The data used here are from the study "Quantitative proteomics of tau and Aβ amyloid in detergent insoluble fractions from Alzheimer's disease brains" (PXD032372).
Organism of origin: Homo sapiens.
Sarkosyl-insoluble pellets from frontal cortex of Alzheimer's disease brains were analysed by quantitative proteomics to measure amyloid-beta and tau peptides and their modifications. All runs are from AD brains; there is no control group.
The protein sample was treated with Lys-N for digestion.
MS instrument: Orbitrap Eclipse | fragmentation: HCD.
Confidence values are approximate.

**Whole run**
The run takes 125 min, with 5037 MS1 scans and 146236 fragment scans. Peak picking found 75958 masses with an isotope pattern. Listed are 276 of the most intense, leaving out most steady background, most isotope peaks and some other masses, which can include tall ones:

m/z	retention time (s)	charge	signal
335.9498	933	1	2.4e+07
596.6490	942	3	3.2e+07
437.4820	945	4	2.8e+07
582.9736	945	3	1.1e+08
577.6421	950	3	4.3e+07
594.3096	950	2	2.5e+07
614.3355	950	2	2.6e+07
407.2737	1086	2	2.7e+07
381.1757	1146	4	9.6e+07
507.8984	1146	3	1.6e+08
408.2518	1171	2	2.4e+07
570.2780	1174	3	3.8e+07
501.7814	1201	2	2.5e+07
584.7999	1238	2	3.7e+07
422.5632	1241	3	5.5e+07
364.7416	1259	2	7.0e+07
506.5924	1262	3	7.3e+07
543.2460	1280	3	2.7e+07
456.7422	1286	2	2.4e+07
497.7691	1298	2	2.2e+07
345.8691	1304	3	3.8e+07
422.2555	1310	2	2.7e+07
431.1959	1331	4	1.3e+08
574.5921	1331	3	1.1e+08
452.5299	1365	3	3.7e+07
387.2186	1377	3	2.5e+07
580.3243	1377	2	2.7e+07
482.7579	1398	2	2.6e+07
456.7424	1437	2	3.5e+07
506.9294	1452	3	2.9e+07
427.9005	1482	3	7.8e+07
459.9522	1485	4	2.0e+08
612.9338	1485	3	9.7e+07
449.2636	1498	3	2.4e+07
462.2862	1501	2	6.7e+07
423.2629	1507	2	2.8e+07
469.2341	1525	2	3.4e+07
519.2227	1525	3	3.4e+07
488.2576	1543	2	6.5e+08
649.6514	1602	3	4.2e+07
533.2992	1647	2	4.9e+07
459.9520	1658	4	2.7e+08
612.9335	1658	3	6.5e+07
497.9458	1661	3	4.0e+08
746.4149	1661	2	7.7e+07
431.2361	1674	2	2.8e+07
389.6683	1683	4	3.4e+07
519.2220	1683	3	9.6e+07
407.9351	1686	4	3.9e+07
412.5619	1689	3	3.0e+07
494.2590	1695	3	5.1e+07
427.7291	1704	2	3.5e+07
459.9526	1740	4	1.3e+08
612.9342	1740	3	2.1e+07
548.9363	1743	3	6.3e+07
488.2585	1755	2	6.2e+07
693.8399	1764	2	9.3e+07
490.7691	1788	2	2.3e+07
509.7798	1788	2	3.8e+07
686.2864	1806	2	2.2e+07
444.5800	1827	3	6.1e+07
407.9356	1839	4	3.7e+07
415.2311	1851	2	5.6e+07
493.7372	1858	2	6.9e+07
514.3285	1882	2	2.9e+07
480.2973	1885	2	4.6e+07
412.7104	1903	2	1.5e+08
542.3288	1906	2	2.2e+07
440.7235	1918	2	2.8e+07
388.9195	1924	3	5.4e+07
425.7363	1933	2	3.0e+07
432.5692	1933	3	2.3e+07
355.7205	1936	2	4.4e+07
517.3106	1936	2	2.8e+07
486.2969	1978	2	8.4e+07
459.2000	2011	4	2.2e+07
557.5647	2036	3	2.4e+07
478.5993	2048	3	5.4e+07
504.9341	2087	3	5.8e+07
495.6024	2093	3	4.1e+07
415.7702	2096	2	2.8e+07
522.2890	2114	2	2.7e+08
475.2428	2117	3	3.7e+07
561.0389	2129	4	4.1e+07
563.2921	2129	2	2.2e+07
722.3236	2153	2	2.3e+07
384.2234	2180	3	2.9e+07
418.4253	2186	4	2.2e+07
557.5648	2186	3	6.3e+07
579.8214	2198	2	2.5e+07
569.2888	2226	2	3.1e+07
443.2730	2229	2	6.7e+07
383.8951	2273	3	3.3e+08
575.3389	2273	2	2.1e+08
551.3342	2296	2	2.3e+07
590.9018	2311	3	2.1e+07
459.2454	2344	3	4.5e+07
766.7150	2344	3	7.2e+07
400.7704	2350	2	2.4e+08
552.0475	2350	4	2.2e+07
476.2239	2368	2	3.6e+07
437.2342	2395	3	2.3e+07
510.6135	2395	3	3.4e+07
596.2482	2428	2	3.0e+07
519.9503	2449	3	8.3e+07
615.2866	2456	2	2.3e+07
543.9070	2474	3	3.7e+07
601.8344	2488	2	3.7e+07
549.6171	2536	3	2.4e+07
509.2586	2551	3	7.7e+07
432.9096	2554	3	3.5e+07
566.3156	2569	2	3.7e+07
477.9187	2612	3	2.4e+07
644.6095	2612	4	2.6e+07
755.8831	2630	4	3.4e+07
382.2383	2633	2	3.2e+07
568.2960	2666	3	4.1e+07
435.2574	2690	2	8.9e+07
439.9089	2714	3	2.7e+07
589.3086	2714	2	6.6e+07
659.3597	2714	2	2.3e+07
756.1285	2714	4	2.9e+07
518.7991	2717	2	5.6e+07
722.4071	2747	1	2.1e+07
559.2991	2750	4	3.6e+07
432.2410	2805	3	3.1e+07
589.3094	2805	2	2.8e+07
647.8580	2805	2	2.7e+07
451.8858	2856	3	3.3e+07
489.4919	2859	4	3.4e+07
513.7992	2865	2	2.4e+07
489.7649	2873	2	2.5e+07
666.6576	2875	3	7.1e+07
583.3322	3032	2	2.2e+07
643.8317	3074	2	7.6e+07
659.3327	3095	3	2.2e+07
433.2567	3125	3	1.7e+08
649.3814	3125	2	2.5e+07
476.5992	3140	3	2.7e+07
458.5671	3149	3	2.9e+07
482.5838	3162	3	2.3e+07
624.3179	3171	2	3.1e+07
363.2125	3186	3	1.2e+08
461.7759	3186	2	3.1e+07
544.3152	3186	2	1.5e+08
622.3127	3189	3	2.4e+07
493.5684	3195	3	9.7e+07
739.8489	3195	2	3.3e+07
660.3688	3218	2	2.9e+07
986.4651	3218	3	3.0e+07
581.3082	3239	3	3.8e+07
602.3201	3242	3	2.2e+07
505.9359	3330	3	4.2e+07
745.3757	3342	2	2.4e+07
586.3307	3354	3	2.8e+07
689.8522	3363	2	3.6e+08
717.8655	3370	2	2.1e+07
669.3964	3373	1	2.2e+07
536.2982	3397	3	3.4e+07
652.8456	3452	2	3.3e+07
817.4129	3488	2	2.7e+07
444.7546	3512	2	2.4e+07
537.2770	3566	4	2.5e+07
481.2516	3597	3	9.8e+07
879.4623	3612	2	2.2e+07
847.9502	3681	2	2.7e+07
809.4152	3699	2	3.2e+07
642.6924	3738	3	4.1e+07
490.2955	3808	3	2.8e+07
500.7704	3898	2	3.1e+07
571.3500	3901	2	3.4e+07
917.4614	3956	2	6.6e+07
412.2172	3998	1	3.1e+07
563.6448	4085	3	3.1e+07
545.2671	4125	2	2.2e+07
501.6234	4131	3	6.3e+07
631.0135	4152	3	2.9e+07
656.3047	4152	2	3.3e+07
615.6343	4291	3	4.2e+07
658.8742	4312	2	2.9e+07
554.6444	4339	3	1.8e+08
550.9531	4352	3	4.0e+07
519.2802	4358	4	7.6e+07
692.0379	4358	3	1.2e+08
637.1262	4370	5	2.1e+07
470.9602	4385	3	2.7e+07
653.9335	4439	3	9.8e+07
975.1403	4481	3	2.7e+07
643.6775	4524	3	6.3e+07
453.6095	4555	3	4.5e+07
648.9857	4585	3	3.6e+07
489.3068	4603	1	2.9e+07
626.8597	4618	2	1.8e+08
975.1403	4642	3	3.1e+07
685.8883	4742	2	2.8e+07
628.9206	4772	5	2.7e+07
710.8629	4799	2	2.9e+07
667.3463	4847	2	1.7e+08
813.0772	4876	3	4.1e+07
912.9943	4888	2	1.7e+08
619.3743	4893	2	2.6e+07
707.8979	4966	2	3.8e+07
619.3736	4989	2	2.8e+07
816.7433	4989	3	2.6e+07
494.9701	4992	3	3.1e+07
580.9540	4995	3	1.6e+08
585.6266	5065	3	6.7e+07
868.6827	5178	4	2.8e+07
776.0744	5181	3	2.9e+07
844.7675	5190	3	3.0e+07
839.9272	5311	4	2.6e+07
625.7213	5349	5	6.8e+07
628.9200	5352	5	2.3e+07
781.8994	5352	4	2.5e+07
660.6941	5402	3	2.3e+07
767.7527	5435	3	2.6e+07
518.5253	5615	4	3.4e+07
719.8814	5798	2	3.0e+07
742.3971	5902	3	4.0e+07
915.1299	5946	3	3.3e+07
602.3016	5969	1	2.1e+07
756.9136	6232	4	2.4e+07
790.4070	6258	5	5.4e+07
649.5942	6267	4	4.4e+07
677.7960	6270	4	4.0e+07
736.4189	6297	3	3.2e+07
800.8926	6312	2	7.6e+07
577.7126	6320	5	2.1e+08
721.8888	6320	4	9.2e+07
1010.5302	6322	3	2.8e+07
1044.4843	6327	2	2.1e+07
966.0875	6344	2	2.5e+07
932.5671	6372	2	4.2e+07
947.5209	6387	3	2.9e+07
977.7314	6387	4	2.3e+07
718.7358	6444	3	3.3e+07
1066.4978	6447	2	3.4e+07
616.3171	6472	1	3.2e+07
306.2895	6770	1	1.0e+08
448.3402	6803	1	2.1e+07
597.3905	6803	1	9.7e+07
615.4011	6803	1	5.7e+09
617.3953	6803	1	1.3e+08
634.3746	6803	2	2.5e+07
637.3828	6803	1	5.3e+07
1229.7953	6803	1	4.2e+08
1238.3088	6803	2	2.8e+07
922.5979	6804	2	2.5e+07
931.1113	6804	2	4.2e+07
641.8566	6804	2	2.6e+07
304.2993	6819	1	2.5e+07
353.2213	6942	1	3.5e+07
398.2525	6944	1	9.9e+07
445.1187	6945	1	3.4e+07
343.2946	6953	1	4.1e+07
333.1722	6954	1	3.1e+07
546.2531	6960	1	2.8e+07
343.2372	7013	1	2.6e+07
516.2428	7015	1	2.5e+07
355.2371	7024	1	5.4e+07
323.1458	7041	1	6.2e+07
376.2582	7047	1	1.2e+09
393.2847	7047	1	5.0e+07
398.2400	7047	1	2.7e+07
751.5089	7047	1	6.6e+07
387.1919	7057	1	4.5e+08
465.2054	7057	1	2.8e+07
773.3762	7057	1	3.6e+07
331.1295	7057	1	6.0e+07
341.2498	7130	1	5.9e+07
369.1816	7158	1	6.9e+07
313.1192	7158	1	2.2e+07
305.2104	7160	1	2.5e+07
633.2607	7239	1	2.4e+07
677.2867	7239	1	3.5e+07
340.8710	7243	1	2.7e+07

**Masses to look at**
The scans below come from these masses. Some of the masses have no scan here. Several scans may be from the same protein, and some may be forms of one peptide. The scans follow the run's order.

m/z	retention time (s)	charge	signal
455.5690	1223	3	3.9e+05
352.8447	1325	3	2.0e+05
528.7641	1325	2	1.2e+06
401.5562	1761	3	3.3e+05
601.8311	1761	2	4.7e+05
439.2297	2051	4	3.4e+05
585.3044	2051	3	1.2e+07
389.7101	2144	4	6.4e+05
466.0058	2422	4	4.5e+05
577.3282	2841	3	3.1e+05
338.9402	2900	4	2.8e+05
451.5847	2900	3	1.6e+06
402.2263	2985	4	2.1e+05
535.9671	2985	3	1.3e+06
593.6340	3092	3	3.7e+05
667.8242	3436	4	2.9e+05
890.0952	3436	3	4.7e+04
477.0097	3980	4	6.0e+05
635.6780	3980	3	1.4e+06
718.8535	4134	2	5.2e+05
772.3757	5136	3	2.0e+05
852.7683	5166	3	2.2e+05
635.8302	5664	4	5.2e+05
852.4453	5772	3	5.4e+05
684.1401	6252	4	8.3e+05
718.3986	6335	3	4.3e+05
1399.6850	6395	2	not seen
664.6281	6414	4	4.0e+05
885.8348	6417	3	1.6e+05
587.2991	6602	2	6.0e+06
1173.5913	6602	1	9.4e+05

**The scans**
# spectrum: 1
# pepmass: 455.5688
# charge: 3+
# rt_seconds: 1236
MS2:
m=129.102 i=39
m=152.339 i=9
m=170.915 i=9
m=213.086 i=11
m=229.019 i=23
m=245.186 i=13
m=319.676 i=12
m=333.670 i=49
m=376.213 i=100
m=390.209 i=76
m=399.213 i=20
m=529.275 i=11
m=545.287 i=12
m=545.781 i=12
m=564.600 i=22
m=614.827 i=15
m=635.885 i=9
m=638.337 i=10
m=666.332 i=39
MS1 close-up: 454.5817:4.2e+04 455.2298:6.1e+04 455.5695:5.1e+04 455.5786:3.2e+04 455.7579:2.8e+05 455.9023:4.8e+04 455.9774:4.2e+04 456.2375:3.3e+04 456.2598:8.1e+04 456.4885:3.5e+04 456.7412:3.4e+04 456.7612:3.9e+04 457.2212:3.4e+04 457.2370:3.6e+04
Peak assignments: nothing assigned
Potential peptides: no peptide assigned

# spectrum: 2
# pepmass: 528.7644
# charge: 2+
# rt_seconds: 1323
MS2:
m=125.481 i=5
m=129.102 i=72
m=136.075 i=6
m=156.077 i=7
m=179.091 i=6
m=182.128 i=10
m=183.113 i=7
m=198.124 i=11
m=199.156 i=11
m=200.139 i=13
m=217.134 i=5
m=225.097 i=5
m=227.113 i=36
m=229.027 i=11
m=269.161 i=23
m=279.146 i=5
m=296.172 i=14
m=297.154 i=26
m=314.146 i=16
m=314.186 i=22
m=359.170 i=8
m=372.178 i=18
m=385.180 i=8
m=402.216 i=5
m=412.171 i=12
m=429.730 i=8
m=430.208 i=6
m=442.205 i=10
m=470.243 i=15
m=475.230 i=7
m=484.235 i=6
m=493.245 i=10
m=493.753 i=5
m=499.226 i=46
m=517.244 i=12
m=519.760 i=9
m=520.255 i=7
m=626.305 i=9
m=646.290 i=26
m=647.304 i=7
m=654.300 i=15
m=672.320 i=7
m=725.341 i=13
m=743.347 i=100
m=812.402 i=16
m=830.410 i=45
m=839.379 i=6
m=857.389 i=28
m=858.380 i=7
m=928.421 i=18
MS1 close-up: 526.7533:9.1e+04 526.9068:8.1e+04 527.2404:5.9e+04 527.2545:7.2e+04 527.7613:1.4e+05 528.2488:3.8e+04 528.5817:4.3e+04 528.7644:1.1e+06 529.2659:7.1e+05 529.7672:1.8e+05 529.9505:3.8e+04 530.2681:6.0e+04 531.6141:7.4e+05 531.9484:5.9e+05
Peak assignments:
- 227.113: y2
- 314.146: y3
- 385.180: y4
- 442.205: y5
- 499.226: y6
- 646.290: y7
- 743.347: y8
- 372.178: y8++
- 857.389: y9
- 928.421: y10
- 200.139: b2
- 314.186: b3
- 830.410: b9
- 484.235: b10++
- 725.341: y8-H2O
- 839.379: y9-H2O
- 182.128: b2-H2O
- 183.113: b2-NH3
- 296.172: b3-H2O
- 297.154: b3-NH3
- 812.402: b9-H2O
- 475.230: b10-H2O++
- 519.760: p-H2O++
- 520.255: p-NH3++
- 225.097: internal SH
- 359.170: internal NPF
- 430.208: internal ANPF
- 517.244: internal PFGGAS
Potential peptides:
1. KANPFGGASHA | 99%

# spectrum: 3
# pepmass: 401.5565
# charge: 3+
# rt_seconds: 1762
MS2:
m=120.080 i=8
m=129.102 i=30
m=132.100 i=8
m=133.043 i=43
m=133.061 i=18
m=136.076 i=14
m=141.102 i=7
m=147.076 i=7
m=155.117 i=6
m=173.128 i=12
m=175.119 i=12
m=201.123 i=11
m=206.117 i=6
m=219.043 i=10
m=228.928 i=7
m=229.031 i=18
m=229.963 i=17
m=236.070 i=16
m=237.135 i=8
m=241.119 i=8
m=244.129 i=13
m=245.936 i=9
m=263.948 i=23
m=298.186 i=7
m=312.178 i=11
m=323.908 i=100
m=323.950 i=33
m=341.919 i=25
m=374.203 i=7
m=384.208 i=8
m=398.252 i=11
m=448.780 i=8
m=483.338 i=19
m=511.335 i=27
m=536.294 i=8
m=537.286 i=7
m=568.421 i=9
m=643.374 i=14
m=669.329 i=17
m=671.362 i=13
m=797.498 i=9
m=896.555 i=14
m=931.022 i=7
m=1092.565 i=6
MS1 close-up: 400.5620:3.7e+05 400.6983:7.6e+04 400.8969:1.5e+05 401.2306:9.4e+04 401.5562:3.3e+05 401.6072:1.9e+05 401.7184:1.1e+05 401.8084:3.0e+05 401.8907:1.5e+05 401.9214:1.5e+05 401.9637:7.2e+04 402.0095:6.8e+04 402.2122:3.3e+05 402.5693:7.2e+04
Peak assignments:
- 236.070: y2
- 129.102: b2++
- 568.421: b5
- 896.555: b9
- 448.780: b9++
- 133.043: immonium C(cam)
Potential peptides:
1. KKLVVVGDGAC[+57.0215]G | 90%

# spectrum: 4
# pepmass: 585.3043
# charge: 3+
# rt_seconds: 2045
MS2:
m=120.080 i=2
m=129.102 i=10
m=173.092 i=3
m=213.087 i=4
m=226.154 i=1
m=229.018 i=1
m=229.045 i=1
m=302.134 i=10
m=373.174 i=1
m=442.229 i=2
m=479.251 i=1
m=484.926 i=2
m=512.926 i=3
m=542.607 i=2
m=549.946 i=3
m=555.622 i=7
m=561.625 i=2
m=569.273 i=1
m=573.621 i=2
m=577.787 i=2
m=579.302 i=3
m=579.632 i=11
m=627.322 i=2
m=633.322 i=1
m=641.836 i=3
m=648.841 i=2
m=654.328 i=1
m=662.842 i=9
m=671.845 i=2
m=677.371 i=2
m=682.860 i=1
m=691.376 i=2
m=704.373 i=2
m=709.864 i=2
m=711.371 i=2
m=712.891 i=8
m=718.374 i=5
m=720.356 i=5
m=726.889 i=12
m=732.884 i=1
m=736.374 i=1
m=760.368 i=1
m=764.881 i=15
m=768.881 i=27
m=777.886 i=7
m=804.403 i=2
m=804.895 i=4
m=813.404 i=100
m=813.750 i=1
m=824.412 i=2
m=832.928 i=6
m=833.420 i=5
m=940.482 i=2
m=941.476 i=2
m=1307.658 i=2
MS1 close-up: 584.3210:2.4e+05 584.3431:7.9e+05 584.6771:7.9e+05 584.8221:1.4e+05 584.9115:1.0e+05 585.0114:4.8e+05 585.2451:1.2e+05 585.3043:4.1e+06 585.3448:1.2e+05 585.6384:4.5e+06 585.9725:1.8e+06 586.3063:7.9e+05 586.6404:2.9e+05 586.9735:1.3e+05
Peak assignments:
- 302.134: y3
- 373.174: y4
- 671.845: y12++
- 736.374: y13++
- 764.881: y14++
- 813.404: y15++
- 542.607: y15+++
- 226.154: b2
- 641.836: b11++
- 691.376: b12++
- 726.889: b13++
- 832.928: b15++
- 662.842: y12-H2O++
- 804.403: y15-H2O++
- 804.895: y15-NH3++
- 824.412: b7-NH3
- 633.322: b11-NH3++
- 682.860: b12-NH3++
- 718.374: b13-NH3++
- 579.302: p-H2O+++
- 579.632: p-NH3+++
- 213.087: internal PD
Potential peptides:
1. KPGEC[+57.0215]LRVRGEVAPDA | 99%

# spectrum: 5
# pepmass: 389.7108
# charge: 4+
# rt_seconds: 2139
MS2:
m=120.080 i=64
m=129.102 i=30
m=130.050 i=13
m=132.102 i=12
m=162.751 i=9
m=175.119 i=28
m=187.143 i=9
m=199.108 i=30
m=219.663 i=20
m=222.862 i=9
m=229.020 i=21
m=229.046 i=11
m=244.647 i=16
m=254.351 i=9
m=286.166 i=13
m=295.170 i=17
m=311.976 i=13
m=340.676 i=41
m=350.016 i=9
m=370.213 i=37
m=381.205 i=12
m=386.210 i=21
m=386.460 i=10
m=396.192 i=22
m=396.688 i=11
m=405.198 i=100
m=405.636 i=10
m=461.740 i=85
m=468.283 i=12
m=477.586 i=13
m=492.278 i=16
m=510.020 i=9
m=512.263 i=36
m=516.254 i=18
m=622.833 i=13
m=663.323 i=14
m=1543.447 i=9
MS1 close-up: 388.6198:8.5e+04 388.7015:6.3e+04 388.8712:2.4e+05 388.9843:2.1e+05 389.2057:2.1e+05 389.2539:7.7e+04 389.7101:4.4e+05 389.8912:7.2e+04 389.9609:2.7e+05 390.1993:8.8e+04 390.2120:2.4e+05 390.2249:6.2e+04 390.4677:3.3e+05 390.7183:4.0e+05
Peak assignments:
- 175.119: y1
- 340.676: y5++
- 405.198: y6++
- 461.740: y7++
- 512.263: y8++
- 129.102: b2++
- 516.254: y4-NH3
- 663.323: y5-NH3
- 396.192: y6-H2O++
- 396.688: y6-NH3++
- 120.080: immonium F
Potential peptides:
1. KKEFTLEFSRDR | 99%

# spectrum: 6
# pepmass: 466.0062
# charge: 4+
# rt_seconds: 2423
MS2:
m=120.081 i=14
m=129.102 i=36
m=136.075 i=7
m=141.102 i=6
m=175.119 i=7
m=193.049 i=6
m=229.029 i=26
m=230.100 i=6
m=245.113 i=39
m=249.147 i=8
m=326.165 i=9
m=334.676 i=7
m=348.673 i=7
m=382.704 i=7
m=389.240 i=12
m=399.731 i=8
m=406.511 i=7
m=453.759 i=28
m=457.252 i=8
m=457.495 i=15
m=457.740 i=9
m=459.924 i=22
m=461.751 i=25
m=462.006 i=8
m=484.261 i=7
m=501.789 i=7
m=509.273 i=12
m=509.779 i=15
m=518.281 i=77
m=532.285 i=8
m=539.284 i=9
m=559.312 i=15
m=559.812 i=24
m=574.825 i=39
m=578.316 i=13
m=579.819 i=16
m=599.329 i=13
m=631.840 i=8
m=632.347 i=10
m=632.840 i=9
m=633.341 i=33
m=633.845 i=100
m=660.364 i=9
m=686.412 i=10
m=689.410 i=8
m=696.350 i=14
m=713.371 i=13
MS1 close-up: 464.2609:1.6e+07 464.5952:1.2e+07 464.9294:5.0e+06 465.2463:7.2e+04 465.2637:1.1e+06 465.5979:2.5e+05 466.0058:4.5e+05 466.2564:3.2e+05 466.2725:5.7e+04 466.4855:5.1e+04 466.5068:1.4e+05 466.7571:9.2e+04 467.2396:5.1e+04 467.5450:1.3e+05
Peak assignments:
- 175.119: y1
- 389.240: y6++
- 453.759: y7++
- 518.281: y8++
- 574.825: y9++
- 631.840: y10++
- 660.364: y11++
- 578.316: y14+++
- 599.329: b5
- 713.371: b6
- 689.410: y5-NH3
- 509.273: y8-H2O++
- 509.779: y8-NH3++
- 696.350: b6-NH3
- 348.673: b6-NH3++
- 461.751: p-NH3++++
- 136.075: immonium Y
- 462.006: p-NH3++++ iso1
Potential peptides:
1. KREQGNIEEAVRLYR | 99%

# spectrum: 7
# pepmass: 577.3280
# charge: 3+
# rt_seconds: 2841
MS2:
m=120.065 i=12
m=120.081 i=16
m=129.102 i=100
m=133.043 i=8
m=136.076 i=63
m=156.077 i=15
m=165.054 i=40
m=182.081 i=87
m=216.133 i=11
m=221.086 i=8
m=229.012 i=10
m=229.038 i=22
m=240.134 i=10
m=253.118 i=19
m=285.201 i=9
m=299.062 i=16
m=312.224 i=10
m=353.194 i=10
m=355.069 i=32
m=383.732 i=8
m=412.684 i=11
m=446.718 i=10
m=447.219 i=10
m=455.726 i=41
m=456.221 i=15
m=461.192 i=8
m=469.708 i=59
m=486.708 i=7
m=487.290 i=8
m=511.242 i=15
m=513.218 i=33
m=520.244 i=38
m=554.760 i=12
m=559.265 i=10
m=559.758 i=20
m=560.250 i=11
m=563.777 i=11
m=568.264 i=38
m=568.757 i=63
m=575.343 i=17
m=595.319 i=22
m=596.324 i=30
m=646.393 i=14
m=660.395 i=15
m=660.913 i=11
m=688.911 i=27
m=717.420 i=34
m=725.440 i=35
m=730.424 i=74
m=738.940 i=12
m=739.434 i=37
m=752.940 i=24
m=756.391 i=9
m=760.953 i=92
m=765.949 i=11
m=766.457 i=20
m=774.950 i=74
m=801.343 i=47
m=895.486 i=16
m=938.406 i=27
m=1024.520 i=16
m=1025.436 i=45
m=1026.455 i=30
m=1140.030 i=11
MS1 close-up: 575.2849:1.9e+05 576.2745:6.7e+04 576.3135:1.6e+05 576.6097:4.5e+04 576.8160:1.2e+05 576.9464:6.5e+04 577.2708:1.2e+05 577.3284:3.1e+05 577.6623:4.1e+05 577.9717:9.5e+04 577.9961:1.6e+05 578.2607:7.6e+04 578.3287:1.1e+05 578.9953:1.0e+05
Peak assignments:
- 182.081: y1
- 253.118: y2
- 285.201: b2
- 766.457: b7
- 383.732: b7++
- 575.343: b10++
- 660.395: b12++
- 688.911: b13++
- 739.434: b14++
- 774.950: b15++
- 730.424: b14-H2O++
- 765.949: b15-H2O++
- 136.076: immonium Y
Potential peptides:
1. KRPLGVDVQRGIGTAY | 90%

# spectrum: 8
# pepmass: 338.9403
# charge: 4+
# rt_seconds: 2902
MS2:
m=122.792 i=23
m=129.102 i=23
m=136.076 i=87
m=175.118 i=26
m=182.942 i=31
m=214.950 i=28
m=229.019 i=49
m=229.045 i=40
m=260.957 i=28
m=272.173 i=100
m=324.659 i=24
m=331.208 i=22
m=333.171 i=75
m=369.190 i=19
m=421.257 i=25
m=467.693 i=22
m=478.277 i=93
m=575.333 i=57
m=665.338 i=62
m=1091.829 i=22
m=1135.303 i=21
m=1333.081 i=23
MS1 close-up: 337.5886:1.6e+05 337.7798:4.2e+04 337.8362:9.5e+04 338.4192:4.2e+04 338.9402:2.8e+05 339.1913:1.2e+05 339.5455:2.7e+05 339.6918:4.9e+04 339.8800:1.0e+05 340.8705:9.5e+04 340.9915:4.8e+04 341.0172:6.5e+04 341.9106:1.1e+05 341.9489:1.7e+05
Peak assignments:
- 421.257: y3
- 478.277: y4
- 575.333: y5
- 665.338: b7
- 333.171: b7++
- 324.659: b7-NH3++
Potential peptides:
1. KGHAVGDIPGVRF | 90%

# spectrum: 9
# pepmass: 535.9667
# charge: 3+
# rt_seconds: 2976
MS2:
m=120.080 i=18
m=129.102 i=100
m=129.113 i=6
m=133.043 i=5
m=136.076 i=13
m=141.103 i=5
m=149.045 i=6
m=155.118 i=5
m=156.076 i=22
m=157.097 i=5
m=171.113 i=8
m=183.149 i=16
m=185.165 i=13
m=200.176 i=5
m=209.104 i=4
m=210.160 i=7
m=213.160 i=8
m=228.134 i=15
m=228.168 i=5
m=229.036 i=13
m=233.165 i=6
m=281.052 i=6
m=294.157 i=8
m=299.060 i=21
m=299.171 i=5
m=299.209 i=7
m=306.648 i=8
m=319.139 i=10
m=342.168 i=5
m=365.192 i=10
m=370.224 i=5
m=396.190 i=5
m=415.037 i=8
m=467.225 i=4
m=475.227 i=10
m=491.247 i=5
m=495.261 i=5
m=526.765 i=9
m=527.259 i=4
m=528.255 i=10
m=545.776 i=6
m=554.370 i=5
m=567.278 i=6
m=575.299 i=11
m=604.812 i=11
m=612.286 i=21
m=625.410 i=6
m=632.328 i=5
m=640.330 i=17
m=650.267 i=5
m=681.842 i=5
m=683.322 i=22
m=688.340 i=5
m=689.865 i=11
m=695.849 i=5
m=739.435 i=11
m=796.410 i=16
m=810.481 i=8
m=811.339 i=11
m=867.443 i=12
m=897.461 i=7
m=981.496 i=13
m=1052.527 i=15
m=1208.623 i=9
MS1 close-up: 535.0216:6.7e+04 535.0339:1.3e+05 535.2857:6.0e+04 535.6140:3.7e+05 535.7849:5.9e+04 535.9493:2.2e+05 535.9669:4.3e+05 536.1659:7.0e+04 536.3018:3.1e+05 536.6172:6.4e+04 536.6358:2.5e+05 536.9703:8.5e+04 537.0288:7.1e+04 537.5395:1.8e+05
Peak assignments:
- 156.076: y1
- 319.139: y2
- 475.227: y3
- 612.286: y4
- 306.648: y4++
- 683.322: y5
- 342.168: y5++
- 796.410: y6
- 867.443: y7
- 981.496: y8
- 491.247: y8++
- 1052.527: y9
- 526.765: y9++
- 1208.623: y11
- 604.812: y11++
- 640.330: y12++
- 689.865: y13++
- 228.168: b2
- 554.370: b6
- 625.410: b7
- 739.435: b8
- 370.224: b8++
- 810.481: b9
- 210.160: b2-H2O
- 155.118: b3-H2O++
- 200.176: a2
- 228.134: internal VAG
- 299.171: internal NAL
- 129.113: immonium R
- 136.076: immonium Y
Potential peptides:
1. KVVAGVANALAHRYH | 90%

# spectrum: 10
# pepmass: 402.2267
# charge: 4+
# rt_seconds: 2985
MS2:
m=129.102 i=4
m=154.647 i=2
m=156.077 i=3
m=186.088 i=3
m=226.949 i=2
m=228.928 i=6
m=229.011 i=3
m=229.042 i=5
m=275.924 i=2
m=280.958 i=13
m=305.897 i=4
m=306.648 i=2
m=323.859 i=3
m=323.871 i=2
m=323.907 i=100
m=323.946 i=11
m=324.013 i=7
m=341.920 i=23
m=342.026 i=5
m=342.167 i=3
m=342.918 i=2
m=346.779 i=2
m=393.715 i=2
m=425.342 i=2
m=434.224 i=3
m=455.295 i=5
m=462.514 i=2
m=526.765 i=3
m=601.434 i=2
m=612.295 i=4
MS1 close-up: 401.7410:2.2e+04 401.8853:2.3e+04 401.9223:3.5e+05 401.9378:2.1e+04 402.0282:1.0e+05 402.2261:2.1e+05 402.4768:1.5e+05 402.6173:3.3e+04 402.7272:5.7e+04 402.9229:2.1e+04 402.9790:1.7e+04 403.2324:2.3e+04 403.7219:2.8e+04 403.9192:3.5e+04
The same neutral mass as scan 9, in a different charge state and at about the same time. Shared peaks include that scan's y1, y4, y4++, y5++ and y9++.
Peak assignments:
- 156.077: y1
- 612.295: y4
- 306.648: y4++
- 342.167: y5++
- 434.224: y7++
- 526.765: y9++
- 455.295: b5
Potential peptides:
1. KVVAGVANALAHRYH | 90%

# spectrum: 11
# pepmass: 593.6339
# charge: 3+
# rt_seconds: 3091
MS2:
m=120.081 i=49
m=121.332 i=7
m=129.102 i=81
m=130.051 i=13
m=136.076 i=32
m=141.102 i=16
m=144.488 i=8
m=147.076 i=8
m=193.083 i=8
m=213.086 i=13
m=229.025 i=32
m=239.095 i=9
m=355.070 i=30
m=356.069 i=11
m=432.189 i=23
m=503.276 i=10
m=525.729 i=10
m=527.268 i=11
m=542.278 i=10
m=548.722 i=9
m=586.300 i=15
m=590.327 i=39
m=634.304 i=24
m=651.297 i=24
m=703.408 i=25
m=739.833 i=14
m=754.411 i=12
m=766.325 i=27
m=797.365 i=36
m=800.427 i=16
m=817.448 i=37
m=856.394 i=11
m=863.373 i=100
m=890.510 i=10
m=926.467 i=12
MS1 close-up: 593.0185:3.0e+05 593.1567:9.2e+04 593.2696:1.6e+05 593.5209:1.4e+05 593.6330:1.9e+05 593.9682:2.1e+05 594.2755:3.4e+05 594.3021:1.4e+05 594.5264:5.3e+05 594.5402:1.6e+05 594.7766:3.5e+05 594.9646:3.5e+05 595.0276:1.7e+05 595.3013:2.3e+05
Peak assignments:
- 651.297: y6
- 766.325: y7
- 863.373: y8
- 432.189: y8++
- 590.327: b6
- 703.408: b7
- 817.448: b8
- 129.102: y1-H2O
- 800.427: b8-NH3
- 213.086: internal PD
- 120.081: immonium F
Potential peptides:
1. KFSGAVLNVPDTSDNSK | 90%

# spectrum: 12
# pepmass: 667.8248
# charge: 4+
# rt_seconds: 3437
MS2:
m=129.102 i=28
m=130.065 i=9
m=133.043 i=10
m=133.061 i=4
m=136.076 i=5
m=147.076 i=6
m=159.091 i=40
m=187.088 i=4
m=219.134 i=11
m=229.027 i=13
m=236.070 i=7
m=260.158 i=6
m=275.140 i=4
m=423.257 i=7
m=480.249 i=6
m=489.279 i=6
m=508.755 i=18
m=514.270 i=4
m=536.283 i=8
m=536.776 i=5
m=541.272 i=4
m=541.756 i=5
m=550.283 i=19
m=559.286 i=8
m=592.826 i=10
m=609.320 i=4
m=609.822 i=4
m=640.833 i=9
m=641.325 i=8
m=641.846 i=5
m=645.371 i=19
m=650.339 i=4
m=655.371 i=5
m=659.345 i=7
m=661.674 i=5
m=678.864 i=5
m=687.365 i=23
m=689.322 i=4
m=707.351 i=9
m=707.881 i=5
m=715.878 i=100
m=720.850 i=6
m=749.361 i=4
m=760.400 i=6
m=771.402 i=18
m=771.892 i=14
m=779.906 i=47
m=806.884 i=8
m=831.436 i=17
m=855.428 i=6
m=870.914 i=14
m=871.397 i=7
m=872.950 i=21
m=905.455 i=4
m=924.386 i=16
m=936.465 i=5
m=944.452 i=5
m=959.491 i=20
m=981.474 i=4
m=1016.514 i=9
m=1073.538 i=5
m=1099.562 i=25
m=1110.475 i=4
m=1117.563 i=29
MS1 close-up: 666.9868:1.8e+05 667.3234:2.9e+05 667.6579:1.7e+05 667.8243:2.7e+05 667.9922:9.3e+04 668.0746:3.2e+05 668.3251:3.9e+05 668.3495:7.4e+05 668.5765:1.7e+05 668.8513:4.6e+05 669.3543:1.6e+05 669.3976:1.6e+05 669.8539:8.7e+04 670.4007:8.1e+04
Peak assignments:
- 236.070: y2
- 687.365: y12++
- 715.878: y13++
- 779.906: y14++
- 872.950: y15++
- 981.474: y17++
- 707.351: y19+++
- 275.140: b4++
- 924.386: b8
- 1110.475: b9
- 678.864: y12-NH3++
- 771.402: y14-NH3++
- 944.452: y16-NH3++
- 689.322: b6-H2O
- 133.043: immonium C(cam)
- 136.076: immonium Y
- 159.091: immonium W
Potential peptides:
1. KYEQGTGC[+57.0215]WQGPNRSTTVRLLC[+57.0215]G | 90%

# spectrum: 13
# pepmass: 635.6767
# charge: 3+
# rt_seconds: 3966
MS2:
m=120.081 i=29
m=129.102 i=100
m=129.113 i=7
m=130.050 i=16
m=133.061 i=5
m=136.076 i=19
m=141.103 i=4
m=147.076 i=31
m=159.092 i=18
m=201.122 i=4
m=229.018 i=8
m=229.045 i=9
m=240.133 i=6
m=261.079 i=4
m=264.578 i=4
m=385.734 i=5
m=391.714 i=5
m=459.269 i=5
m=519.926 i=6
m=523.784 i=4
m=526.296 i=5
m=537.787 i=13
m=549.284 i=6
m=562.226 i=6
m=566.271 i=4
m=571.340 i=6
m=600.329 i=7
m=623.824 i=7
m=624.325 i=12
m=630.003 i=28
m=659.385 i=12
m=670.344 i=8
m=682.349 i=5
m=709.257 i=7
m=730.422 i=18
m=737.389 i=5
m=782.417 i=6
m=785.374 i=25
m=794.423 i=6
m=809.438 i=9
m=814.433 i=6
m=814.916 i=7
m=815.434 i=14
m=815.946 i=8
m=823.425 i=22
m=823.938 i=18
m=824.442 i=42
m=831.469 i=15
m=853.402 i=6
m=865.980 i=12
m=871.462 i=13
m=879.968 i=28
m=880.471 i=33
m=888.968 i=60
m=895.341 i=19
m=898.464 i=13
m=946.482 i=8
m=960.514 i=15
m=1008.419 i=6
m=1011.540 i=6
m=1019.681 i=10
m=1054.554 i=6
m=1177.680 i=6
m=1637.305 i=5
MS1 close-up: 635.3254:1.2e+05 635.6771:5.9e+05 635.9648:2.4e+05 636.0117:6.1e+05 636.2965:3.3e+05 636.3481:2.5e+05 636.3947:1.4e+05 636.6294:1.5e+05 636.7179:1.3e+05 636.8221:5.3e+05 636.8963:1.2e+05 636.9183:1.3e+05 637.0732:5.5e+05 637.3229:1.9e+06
Peak assignments:
- 147.076: y1
- 659.385: y6
- 730.422: y7
- 831.469: y8
- 960.514: y9
- 824.442: y15++
- 888.968: y16++
- 537.787: b9++
- 623.824: b11++
- 823.425: b15++
- 879.968: b16++
- 130.050: y1-NH3
- 814.433: y8-NH3
- 737.389: y13-H2O++
- 815.434: y15-H2O++
- 240.133: b2-H2O
- 682.349: b6-NH3
- 814.916: b15-NH3++
- 871.462: b16-NH3++
- 630.003: p-NH3+++
- 120.081: immonium F
- 129.113: immonium R
- 880.471: b16++ iso1
Potential peptides:
1. KEGVREVFETATRAALQ | 99%
Further peaks fit a co-eluting peptide: KIAENNDLLWM[+15.9949]DYHQ, 3+, precursor 635.96. Ions: y4 562.226, y5 709.257, y6 895.341, b8 898.464, y7 1008.419

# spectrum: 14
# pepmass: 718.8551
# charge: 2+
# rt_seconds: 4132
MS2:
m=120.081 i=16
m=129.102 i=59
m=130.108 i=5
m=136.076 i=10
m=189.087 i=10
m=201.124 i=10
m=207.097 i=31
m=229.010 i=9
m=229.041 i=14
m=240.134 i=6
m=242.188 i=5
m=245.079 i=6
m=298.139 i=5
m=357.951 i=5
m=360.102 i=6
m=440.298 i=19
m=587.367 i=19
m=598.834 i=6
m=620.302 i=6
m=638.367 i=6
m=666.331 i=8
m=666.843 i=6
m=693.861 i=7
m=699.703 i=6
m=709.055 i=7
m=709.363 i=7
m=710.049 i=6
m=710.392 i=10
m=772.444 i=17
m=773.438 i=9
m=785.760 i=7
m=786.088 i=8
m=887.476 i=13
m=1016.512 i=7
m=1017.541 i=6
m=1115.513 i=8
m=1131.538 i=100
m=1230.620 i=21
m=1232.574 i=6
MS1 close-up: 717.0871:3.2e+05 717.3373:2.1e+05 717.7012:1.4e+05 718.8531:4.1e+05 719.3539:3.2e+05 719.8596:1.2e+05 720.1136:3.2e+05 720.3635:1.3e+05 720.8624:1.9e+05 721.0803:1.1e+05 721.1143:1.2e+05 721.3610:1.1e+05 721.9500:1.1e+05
Peak assignments:
- 207.097: y2
- 440.298: b4
- 587.367: b5
- 772.444: b7
- 887.476: b8
- 1016.512: b9
- 1131.538: b10
- 1230.620: b11
- 666.331: b12++
- 189.087: y2-H2O
- 201.124: internal VT
- 360.102: internal DED
- 120.081: immonium F
Potential peptides:
1. RIGIFGQDEDVTS | 99%

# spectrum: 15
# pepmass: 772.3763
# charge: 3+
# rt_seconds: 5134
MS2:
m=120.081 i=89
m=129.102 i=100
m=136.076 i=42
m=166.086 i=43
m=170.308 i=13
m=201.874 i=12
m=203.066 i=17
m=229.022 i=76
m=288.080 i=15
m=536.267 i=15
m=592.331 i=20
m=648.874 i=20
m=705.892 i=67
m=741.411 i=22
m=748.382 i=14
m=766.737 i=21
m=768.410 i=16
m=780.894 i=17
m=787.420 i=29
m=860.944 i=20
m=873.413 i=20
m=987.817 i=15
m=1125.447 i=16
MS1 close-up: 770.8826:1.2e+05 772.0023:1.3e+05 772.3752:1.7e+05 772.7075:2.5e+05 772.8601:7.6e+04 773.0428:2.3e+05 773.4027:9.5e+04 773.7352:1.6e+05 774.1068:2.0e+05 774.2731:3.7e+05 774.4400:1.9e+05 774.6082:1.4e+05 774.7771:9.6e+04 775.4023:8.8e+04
Peak assignments:
- 166.086: y1
- 592.331: b10++
- 648.874: b11++
- 705.892: b12++
- 787.420: b13++
- 860.944: b14++
- 288.080: internal DGD
- 120.081: immonium F
- 136.076: immonium Y
Potential peptides:
1. KFPNRLNLEAINYM[+15.9949]AADGDF | 90%

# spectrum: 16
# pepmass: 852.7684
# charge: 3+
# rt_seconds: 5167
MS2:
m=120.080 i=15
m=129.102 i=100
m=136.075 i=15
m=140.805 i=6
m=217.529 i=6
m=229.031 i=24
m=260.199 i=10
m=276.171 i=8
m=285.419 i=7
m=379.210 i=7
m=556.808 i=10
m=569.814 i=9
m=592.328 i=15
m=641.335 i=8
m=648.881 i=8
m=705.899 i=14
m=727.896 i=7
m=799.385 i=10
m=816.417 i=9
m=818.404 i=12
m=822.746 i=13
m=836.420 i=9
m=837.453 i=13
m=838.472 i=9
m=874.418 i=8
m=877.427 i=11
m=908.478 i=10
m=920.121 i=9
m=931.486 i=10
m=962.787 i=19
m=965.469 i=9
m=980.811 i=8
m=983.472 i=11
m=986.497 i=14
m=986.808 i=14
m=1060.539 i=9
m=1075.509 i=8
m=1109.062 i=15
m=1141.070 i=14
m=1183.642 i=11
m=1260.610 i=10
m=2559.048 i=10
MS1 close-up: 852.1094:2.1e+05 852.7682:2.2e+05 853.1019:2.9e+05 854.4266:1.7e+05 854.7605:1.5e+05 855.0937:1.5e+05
Against scan 15, this peptide measures about 241.18 Da heavier. The peaks in common include scan 15's b10++, b11++ and b12++.
Peak assignments:
- 260.199: y2
- 836.420: y8
- 1141.070: y20++
- 276.171: b2
- 556.808: b9++
- 1183.642: b10
- 592.328: b10++
- 648.881: b11++
- 705.899: b12++
- 1075.509: b19++
- 818.404: y8-H2O
- 120.080: immonium F
- 136.075: immonium Y
Potential peptides:
1. KFPNRLNLEAINYM[+15.9949]AADGDFKI | 90%

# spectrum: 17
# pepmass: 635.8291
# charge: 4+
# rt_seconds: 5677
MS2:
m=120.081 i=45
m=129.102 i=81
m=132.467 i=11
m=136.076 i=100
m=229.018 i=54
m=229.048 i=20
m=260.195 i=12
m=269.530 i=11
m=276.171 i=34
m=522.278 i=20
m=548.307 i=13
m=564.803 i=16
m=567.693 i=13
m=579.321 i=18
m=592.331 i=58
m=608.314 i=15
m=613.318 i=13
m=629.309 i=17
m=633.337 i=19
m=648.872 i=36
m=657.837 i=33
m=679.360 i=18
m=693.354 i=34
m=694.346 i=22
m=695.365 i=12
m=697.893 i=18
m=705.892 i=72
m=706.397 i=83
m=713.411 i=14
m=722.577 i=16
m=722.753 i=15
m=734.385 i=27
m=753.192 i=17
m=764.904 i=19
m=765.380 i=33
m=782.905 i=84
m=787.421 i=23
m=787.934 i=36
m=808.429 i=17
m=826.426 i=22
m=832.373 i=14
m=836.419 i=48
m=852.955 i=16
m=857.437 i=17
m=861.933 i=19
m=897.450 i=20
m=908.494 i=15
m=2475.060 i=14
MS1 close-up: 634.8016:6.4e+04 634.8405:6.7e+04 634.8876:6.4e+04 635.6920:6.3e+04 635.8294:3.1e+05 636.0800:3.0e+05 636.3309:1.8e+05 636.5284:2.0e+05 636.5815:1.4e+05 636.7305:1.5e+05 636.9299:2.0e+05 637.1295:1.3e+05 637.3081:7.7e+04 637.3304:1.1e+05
Relative to scan 16, this peptide measures about 16.00 Da lighter. The peaks in common include scan 16's b2, b10++, b11++, b12++, y2 and y8.
Peak assignments:
- 260.195: y2
- 579.321: y5
- 694.346: y6
- 765.380: y7
- 836.419: y8
- 276.171: b2
- 592.331: b10++
- 648.872: b11++
- 705.892: b12++
- 787.421: b13++
- 852.955: b14++
- 548.307: b9-NH3++
- 120.081: immonium F
- 136.076: immonium Y
- 706.397: b12++ iso1
Potential peptides:
1. KFPNRLNLEAINYMAADGDFKI | 90%

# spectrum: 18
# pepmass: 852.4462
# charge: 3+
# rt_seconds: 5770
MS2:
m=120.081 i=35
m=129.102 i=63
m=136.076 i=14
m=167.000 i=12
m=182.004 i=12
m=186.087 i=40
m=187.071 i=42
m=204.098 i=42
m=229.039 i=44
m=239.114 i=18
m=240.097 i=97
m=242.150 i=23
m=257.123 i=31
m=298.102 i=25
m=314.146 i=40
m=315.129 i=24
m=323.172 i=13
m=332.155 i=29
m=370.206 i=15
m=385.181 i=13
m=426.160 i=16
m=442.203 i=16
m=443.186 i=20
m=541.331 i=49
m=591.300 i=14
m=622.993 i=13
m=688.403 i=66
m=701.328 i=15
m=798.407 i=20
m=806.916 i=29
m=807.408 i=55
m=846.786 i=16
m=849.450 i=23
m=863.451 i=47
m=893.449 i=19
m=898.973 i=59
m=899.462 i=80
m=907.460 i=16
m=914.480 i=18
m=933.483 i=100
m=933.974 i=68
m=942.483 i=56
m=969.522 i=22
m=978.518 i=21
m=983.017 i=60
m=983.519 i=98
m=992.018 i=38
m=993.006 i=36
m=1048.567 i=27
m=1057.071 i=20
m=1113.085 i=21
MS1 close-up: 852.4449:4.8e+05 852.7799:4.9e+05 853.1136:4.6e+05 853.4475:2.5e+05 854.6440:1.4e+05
Peak assignments:
- 204.098: y2
- 332.155: y3
- 541.331: b5
- 688.403: b6
- 806.916: b15++
- 863.451: b16++
- 898.973: b17++
- 942.483: b18++
- 992.018: b19++
- 1048.567: b20++
- 186.087: y2-H2O
- 187.071: y2-NH3
- 314.146: y3-H2O
- 315.129: y3-NH3
- 442.203: y4-H2O
- 443.186: y4-NH3
- 798.407: b15-NH3++
- 933.483: b18-H2O++
- 933.974: b18-NH3++
- 983.017: b19-H2O++
- 983.519: b19-NH3++
- 242.150: internal LQ
- 257.123: internal QQ
- 370.206: internal LQQ
- 385.181: internal QQQ
- 120.081: immonium F
Potential peptides:
1. KALEVFPEFAAAHSNLASVLQQQG | 90%

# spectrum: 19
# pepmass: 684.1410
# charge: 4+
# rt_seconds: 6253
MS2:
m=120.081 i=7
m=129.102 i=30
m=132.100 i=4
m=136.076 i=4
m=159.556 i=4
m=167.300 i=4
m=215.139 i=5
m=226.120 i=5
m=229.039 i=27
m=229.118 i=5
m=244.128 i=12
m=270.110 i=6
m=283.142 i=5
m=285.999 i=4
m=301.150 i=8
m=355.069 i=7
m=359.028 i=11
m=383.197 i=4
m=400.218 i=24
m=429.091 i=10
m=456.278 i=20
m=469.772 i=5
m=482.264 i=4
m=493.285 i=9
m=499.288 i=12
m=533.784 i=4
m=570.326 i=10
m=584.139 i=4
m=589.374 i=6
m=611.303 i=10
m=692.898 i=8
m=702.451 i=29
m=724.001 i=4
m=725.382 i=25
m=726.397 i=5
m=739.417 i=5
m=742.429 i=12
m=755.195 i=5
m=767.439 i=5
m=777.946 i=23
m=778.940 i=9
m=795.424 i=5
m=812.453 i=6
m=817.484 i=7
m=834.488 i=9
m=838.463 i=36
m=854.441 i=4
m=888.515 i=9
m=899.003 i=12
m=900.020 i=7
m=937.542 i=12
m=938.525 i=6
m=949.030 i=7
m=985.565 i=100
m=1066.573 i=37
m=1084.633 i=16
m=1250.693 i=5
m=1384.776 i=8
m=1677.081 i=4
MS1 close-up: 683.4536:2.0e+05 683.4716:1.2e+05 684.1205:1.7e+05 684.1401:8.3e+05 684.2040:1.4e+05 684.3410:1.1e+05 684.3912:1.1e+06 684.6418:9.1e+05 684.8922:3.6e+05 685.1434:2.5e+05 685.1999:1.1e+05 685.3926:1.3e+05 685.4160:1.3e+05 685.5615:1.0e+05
Peak assignments:
- 132.100: y1
- 589.374: y5
- 702.451: y6
- 817.484: y7
- 888.515: y8
- 985.565: y9
- 493.285: y9++
- 1084.633: y10
- 1384.776: y13
- 692.898: y13++
- 742.429: y14++
- 777.946: y15++
- 834.488: y16++
- 899.003: y17++
- 244.128: b2
- 456.278: b4
- 725.382: b7
- 838.463: b8
- 937.542: b9
- 1066.573: b10
- 533.784: b10++
- 1250.693: b12
- 226.120: b2-H2O
- 215.139: internal LT
- 229.118: internal DI
- 270.110: internal PGD
- 301.150: internal GDK
- 400.218: internal VGDK
- 482.264: internal PGDIV
- 611.303: internal PGDIVE
Potential peptides:
1. KDIVPGDIVEIAVGDKVPADIRLTSI | 99%

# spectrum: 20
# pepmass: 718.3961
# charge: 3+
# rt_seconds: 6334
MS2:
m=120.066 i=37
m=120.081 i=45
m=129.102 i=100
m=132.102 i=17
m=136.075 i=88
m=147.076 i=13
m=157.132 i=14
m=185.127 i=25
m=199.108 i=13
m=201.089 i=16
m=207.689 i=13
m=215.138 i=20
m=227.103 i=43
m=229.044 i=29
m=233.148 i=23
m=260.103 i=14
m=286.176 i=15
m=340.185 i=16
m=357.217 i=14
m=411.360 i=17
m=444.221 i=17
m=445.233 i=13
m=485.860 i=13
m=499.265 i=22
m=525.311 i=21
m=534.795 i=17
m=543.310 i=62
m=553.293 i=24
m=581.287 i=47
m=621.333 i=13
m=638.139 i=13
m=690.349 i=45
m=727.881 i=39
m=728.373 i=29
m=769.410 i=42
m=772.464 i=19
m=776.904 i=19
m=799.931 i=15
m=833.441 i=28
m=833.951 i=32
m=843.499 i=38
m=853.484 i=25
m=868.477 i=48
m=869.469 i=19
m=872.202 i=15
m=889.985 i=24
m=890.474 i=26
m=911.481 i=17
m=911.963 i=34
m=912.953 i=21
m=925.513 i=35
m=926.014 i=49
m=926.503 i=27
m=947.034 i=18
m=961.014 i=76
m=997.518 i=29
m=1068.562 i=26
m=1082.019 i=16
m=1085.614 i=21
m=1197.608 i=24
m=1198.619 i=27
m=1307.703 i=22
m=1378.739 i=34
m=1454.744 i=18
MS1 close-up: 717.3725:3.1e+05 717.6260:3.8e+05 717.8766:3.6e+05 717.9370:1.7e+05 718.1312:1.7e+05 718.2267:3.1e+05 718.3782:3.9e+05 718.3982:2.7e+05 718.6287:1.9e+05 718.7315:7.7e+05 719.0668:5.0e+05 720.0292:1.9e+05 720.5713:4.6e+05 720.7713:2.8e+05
Peak assignments:
- 120.066: y1
- 233.148: y2
- 772.464: y7
- 843.499: y8
- 1085.614: y10
- 543.310: b5
- 769.410: b7
- 868.477: b8
- 997.518: b9
- 499.265: b9++
- 1068.562: b10
- 1197.608: b11
- 833.441: b15++
- 889.985: b16++
- 925.513: b17++
- 961.014: b18++
- 215.138: y2-H2O
- 286.176: y3-H2O
- 357.217: y4-H2O
- 853.484: y16-H2O++
- 525.311: b5-H2O
- 340.185: internal LPE
- 926.014: b17++ iso1
- 1198.619: b11 iso1
Potential peptides:
1. KAETLPEVEAELAQRIAALT | 99%

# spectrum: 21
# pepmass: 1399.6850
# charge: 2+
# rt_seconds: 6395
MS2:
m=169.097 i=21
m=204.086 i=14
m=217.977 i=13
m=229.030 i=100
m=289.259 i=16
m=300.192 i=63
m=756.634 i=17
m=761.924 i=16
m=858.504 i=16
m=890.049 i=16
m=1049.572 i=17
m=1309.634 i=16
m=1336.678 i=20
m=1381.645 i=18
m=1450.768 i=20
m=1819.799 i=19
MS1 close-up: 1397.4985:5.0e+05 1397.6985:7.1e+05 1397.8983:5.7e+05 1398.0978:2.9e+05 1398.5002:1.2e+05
Peak assignments:
- 300.192: y3
- 858.504: b7
- 1336.678: b11
Potential peptides:
1. KIVEFLQSFDEITAM[+15.9949]TGDGVNDAPAL via the M+1 peak | 60%

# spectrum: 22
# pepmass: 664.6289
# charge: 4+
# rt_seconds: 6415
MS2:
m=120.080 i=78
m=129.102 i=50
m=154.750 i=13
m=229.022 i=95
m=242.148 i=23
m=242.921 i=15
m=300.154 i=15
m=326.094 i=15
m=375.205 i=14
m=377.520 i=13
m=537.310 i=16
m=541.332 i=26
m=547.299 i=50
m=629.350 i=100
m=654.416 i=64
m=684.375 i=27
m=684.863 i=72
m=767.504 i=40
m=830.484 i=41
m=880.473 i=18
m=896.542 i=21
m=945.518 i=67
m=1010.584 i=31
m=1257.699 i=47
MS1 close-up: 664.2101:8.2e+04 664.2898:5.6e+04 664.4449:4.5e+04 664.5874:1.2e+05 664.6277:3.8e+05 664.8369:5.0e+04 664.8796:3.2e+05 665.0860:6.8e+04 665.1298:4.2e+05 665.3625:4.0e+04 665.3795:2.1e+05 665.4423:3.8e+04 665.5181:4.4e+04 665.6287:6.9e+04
Peak assignments:
- 547.299: y4
- 830.484: y7
- 945.518: y8
- 537.310: y9++
- 1257.699: y11
- 629.350: y11++
- 880.473: y15++
- 541.332: b5
- 654.416: b6
- 767.504: b7
- 896.542: b8
- 1010.584: b9
- 684.375: y12-H2O++
- 684.863: y12-NH3++
- 242.148: internal LQ
- 300.154: internal IDA
- 120.080: immonium F
Potential peptides:
1. KLIDALIENFLQPSKN[+0.9840]GLIWRSV | 90%

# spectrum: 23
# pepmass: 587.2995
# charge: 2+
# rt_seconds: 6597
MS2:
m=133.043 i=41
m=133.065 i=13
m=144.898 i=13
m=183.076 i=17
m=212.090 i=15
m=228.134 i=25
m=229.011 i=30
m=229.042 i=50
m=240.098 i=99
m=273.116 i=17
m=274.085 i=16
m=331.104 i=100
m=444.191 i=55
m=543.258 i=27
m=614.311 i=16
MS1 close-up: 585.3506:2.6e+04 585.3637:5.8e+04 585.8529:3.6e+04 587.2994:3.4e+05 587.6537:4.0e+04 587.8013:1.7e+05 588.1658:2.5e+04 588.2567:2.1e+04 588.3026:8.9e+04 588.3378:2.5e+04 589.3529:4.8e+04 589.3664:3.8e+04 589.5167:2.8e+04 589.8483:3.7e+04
Peak assignments:
- 274.085: b2
- 331.104: b3
- 444.191: b4
- 543.258: b5
- 228.134: y2-H2O
- 614.311: y6-NH3
- 133.043: immonium C(cam)
Potential peptides:
1. [+42.0106]-AC[+57.0215]GLVASNLNL | 90%

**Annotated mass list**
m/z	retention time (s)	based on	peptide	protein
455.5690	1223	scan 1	not assigned	-
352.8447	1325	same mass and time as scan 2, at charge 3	KANPFGGASHA	RPS23
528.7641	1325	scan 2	KANPFGGASHA	RPS23
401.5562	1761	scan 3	KKLVVVGDGAC[+57.0215]G	RHOB
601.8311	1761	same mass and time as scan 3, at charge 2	KKLVVVGDGAC[+57.0215]G	RHOB
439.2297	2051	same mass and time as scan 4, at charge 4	KPGEC[+57.0215]LRVRGEVAPDA	LGALS1
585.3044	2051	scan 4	KPGEC[+57.0215]LRVRGEVAPDA	LGALS1
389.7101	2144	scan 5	KKEFTLEFSRDR	ATP2A2 (or a close relative)
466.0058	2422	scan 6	KREQGNIEEAVRLYR	OGT
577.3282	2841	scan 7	KRPLGVDVQRGIGTAY	CDC42BPB
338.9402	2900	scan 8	KGHAVGDIPGVRF	RPS23
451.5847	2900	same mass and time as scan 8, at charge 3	KGHAVGDIPGVRF	RPS23
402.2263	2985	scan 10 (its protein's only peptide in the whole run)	KVVAGVANALAHRYH	HBB of Bos taurus (or a close relative), a contaminant (rests on one peptide)
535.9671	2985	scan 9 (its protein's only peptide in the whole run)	KVVAGVANALAHRYH	HBB of Bos taurus (or a close relative), a contaminant (rests on one peptide)
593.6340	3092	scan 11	KFSGAVLNVPDTSDNSK	CDC42BPB
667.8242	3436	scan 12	KYEQGTGC[+57.0215]WQGPNRSTTVRLLC[+57.0215]G	PRKCSH
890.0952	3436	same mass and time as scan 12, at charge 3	KYEQGTGC[+57.0215]WQGPNRSTTVRLLC[+57.0215]G	PRKCSH
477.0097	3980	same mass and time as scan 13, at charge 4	KEGVREVFETATRAALQ	RHOB
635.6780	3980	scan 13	KEGVREVFETATRAALQ	RHOB
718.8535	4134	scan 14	RIGIFGQDEDVTS	ATP2A2
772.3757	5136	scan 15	KFPNRLNLEAINYM[+15.9949]AADGDF	LGALS1
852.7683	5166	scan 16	KFPNRLNLEAINYM[+15.9949]AADGDFKI	LGALS1
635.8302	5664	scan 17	KFPNRLNLEAINYMAADGDFKI	LGALS1
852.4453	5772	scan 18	KALEVFPEFAAAHSNLASVLQQQG	OGT
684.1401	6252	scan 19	KDIVPGDIVEIAVGDKVPADIRLTSI	ATP2A2
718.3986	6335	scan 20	KAETLPEVEAELAQRIAALT	PPFIA4 (or a close relative)
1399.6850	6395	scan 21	KIVEFLQSFDEITAM[+15.9949]TGDGVNDAPAL via the M+1 peak (uncertain)	ATP2A2, if the peptide is right
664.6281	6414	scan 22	KLIDALIENFLQPSKN[+0.9840]GLIWRSV	PGM2L1
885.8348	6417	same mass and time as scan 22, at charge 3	KLIDALIENFLQPSKN[+0.9840]GLIWRSV	PGM2L1
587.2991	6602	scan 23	[+42.0106]-AC[+57.0215]GLVASNLNL	LGALS1
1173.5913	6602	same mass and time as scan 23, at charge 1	[+42.0106]-AC[+57.0215]GLVASNLNL	LGALS1

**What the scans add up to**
- Scans 2 and 8: 2 peptides of Small ribosomal subunit protein uS12 (RPS23, P62266). These scans cover residues 37-47 and 108-120 of its 143 residues.
- Scans 3 and 13: 2 peptides of Rho-related GTP-binding protein RhoB (RHOB, P62745). These scans cover residues 6-17 and 164-180 of its 196 residues.
- Scans 4, 15, 16, 17 and 23: 4 peptides of Galectin-1 (LGALS1, P09382). These scans cover residues 2-28 and 108-129 of its 135 residues.
- Scans 5, 14 and 19: 3 peptides of Sarcoplasmic/endoplasmic reticulum calcium ATPase 2 (ATP2A2, P16615). These scans cover residues 143-168, 480-491 and 637-649 of its 1042 residues. 1 of the peptides could also come from a close relative. Scan 21 may belong here too.
- Scans 6 and 18: 2 peptides of UDP-N-acetylglucosamine--peptide N-acetylglucosaminyltransferase 110 kDa subunit (OGT, O15294). These scans cover residues 337-375 of its 1046 residues.
- Scans 7 and 11: 2 peptides of Serine/threonine-protein kinase MRCK beta (CDC42BPB, Q9Y5S2). These scans cover residues 1083-1098 and 1528-1544 of its 1711 residues.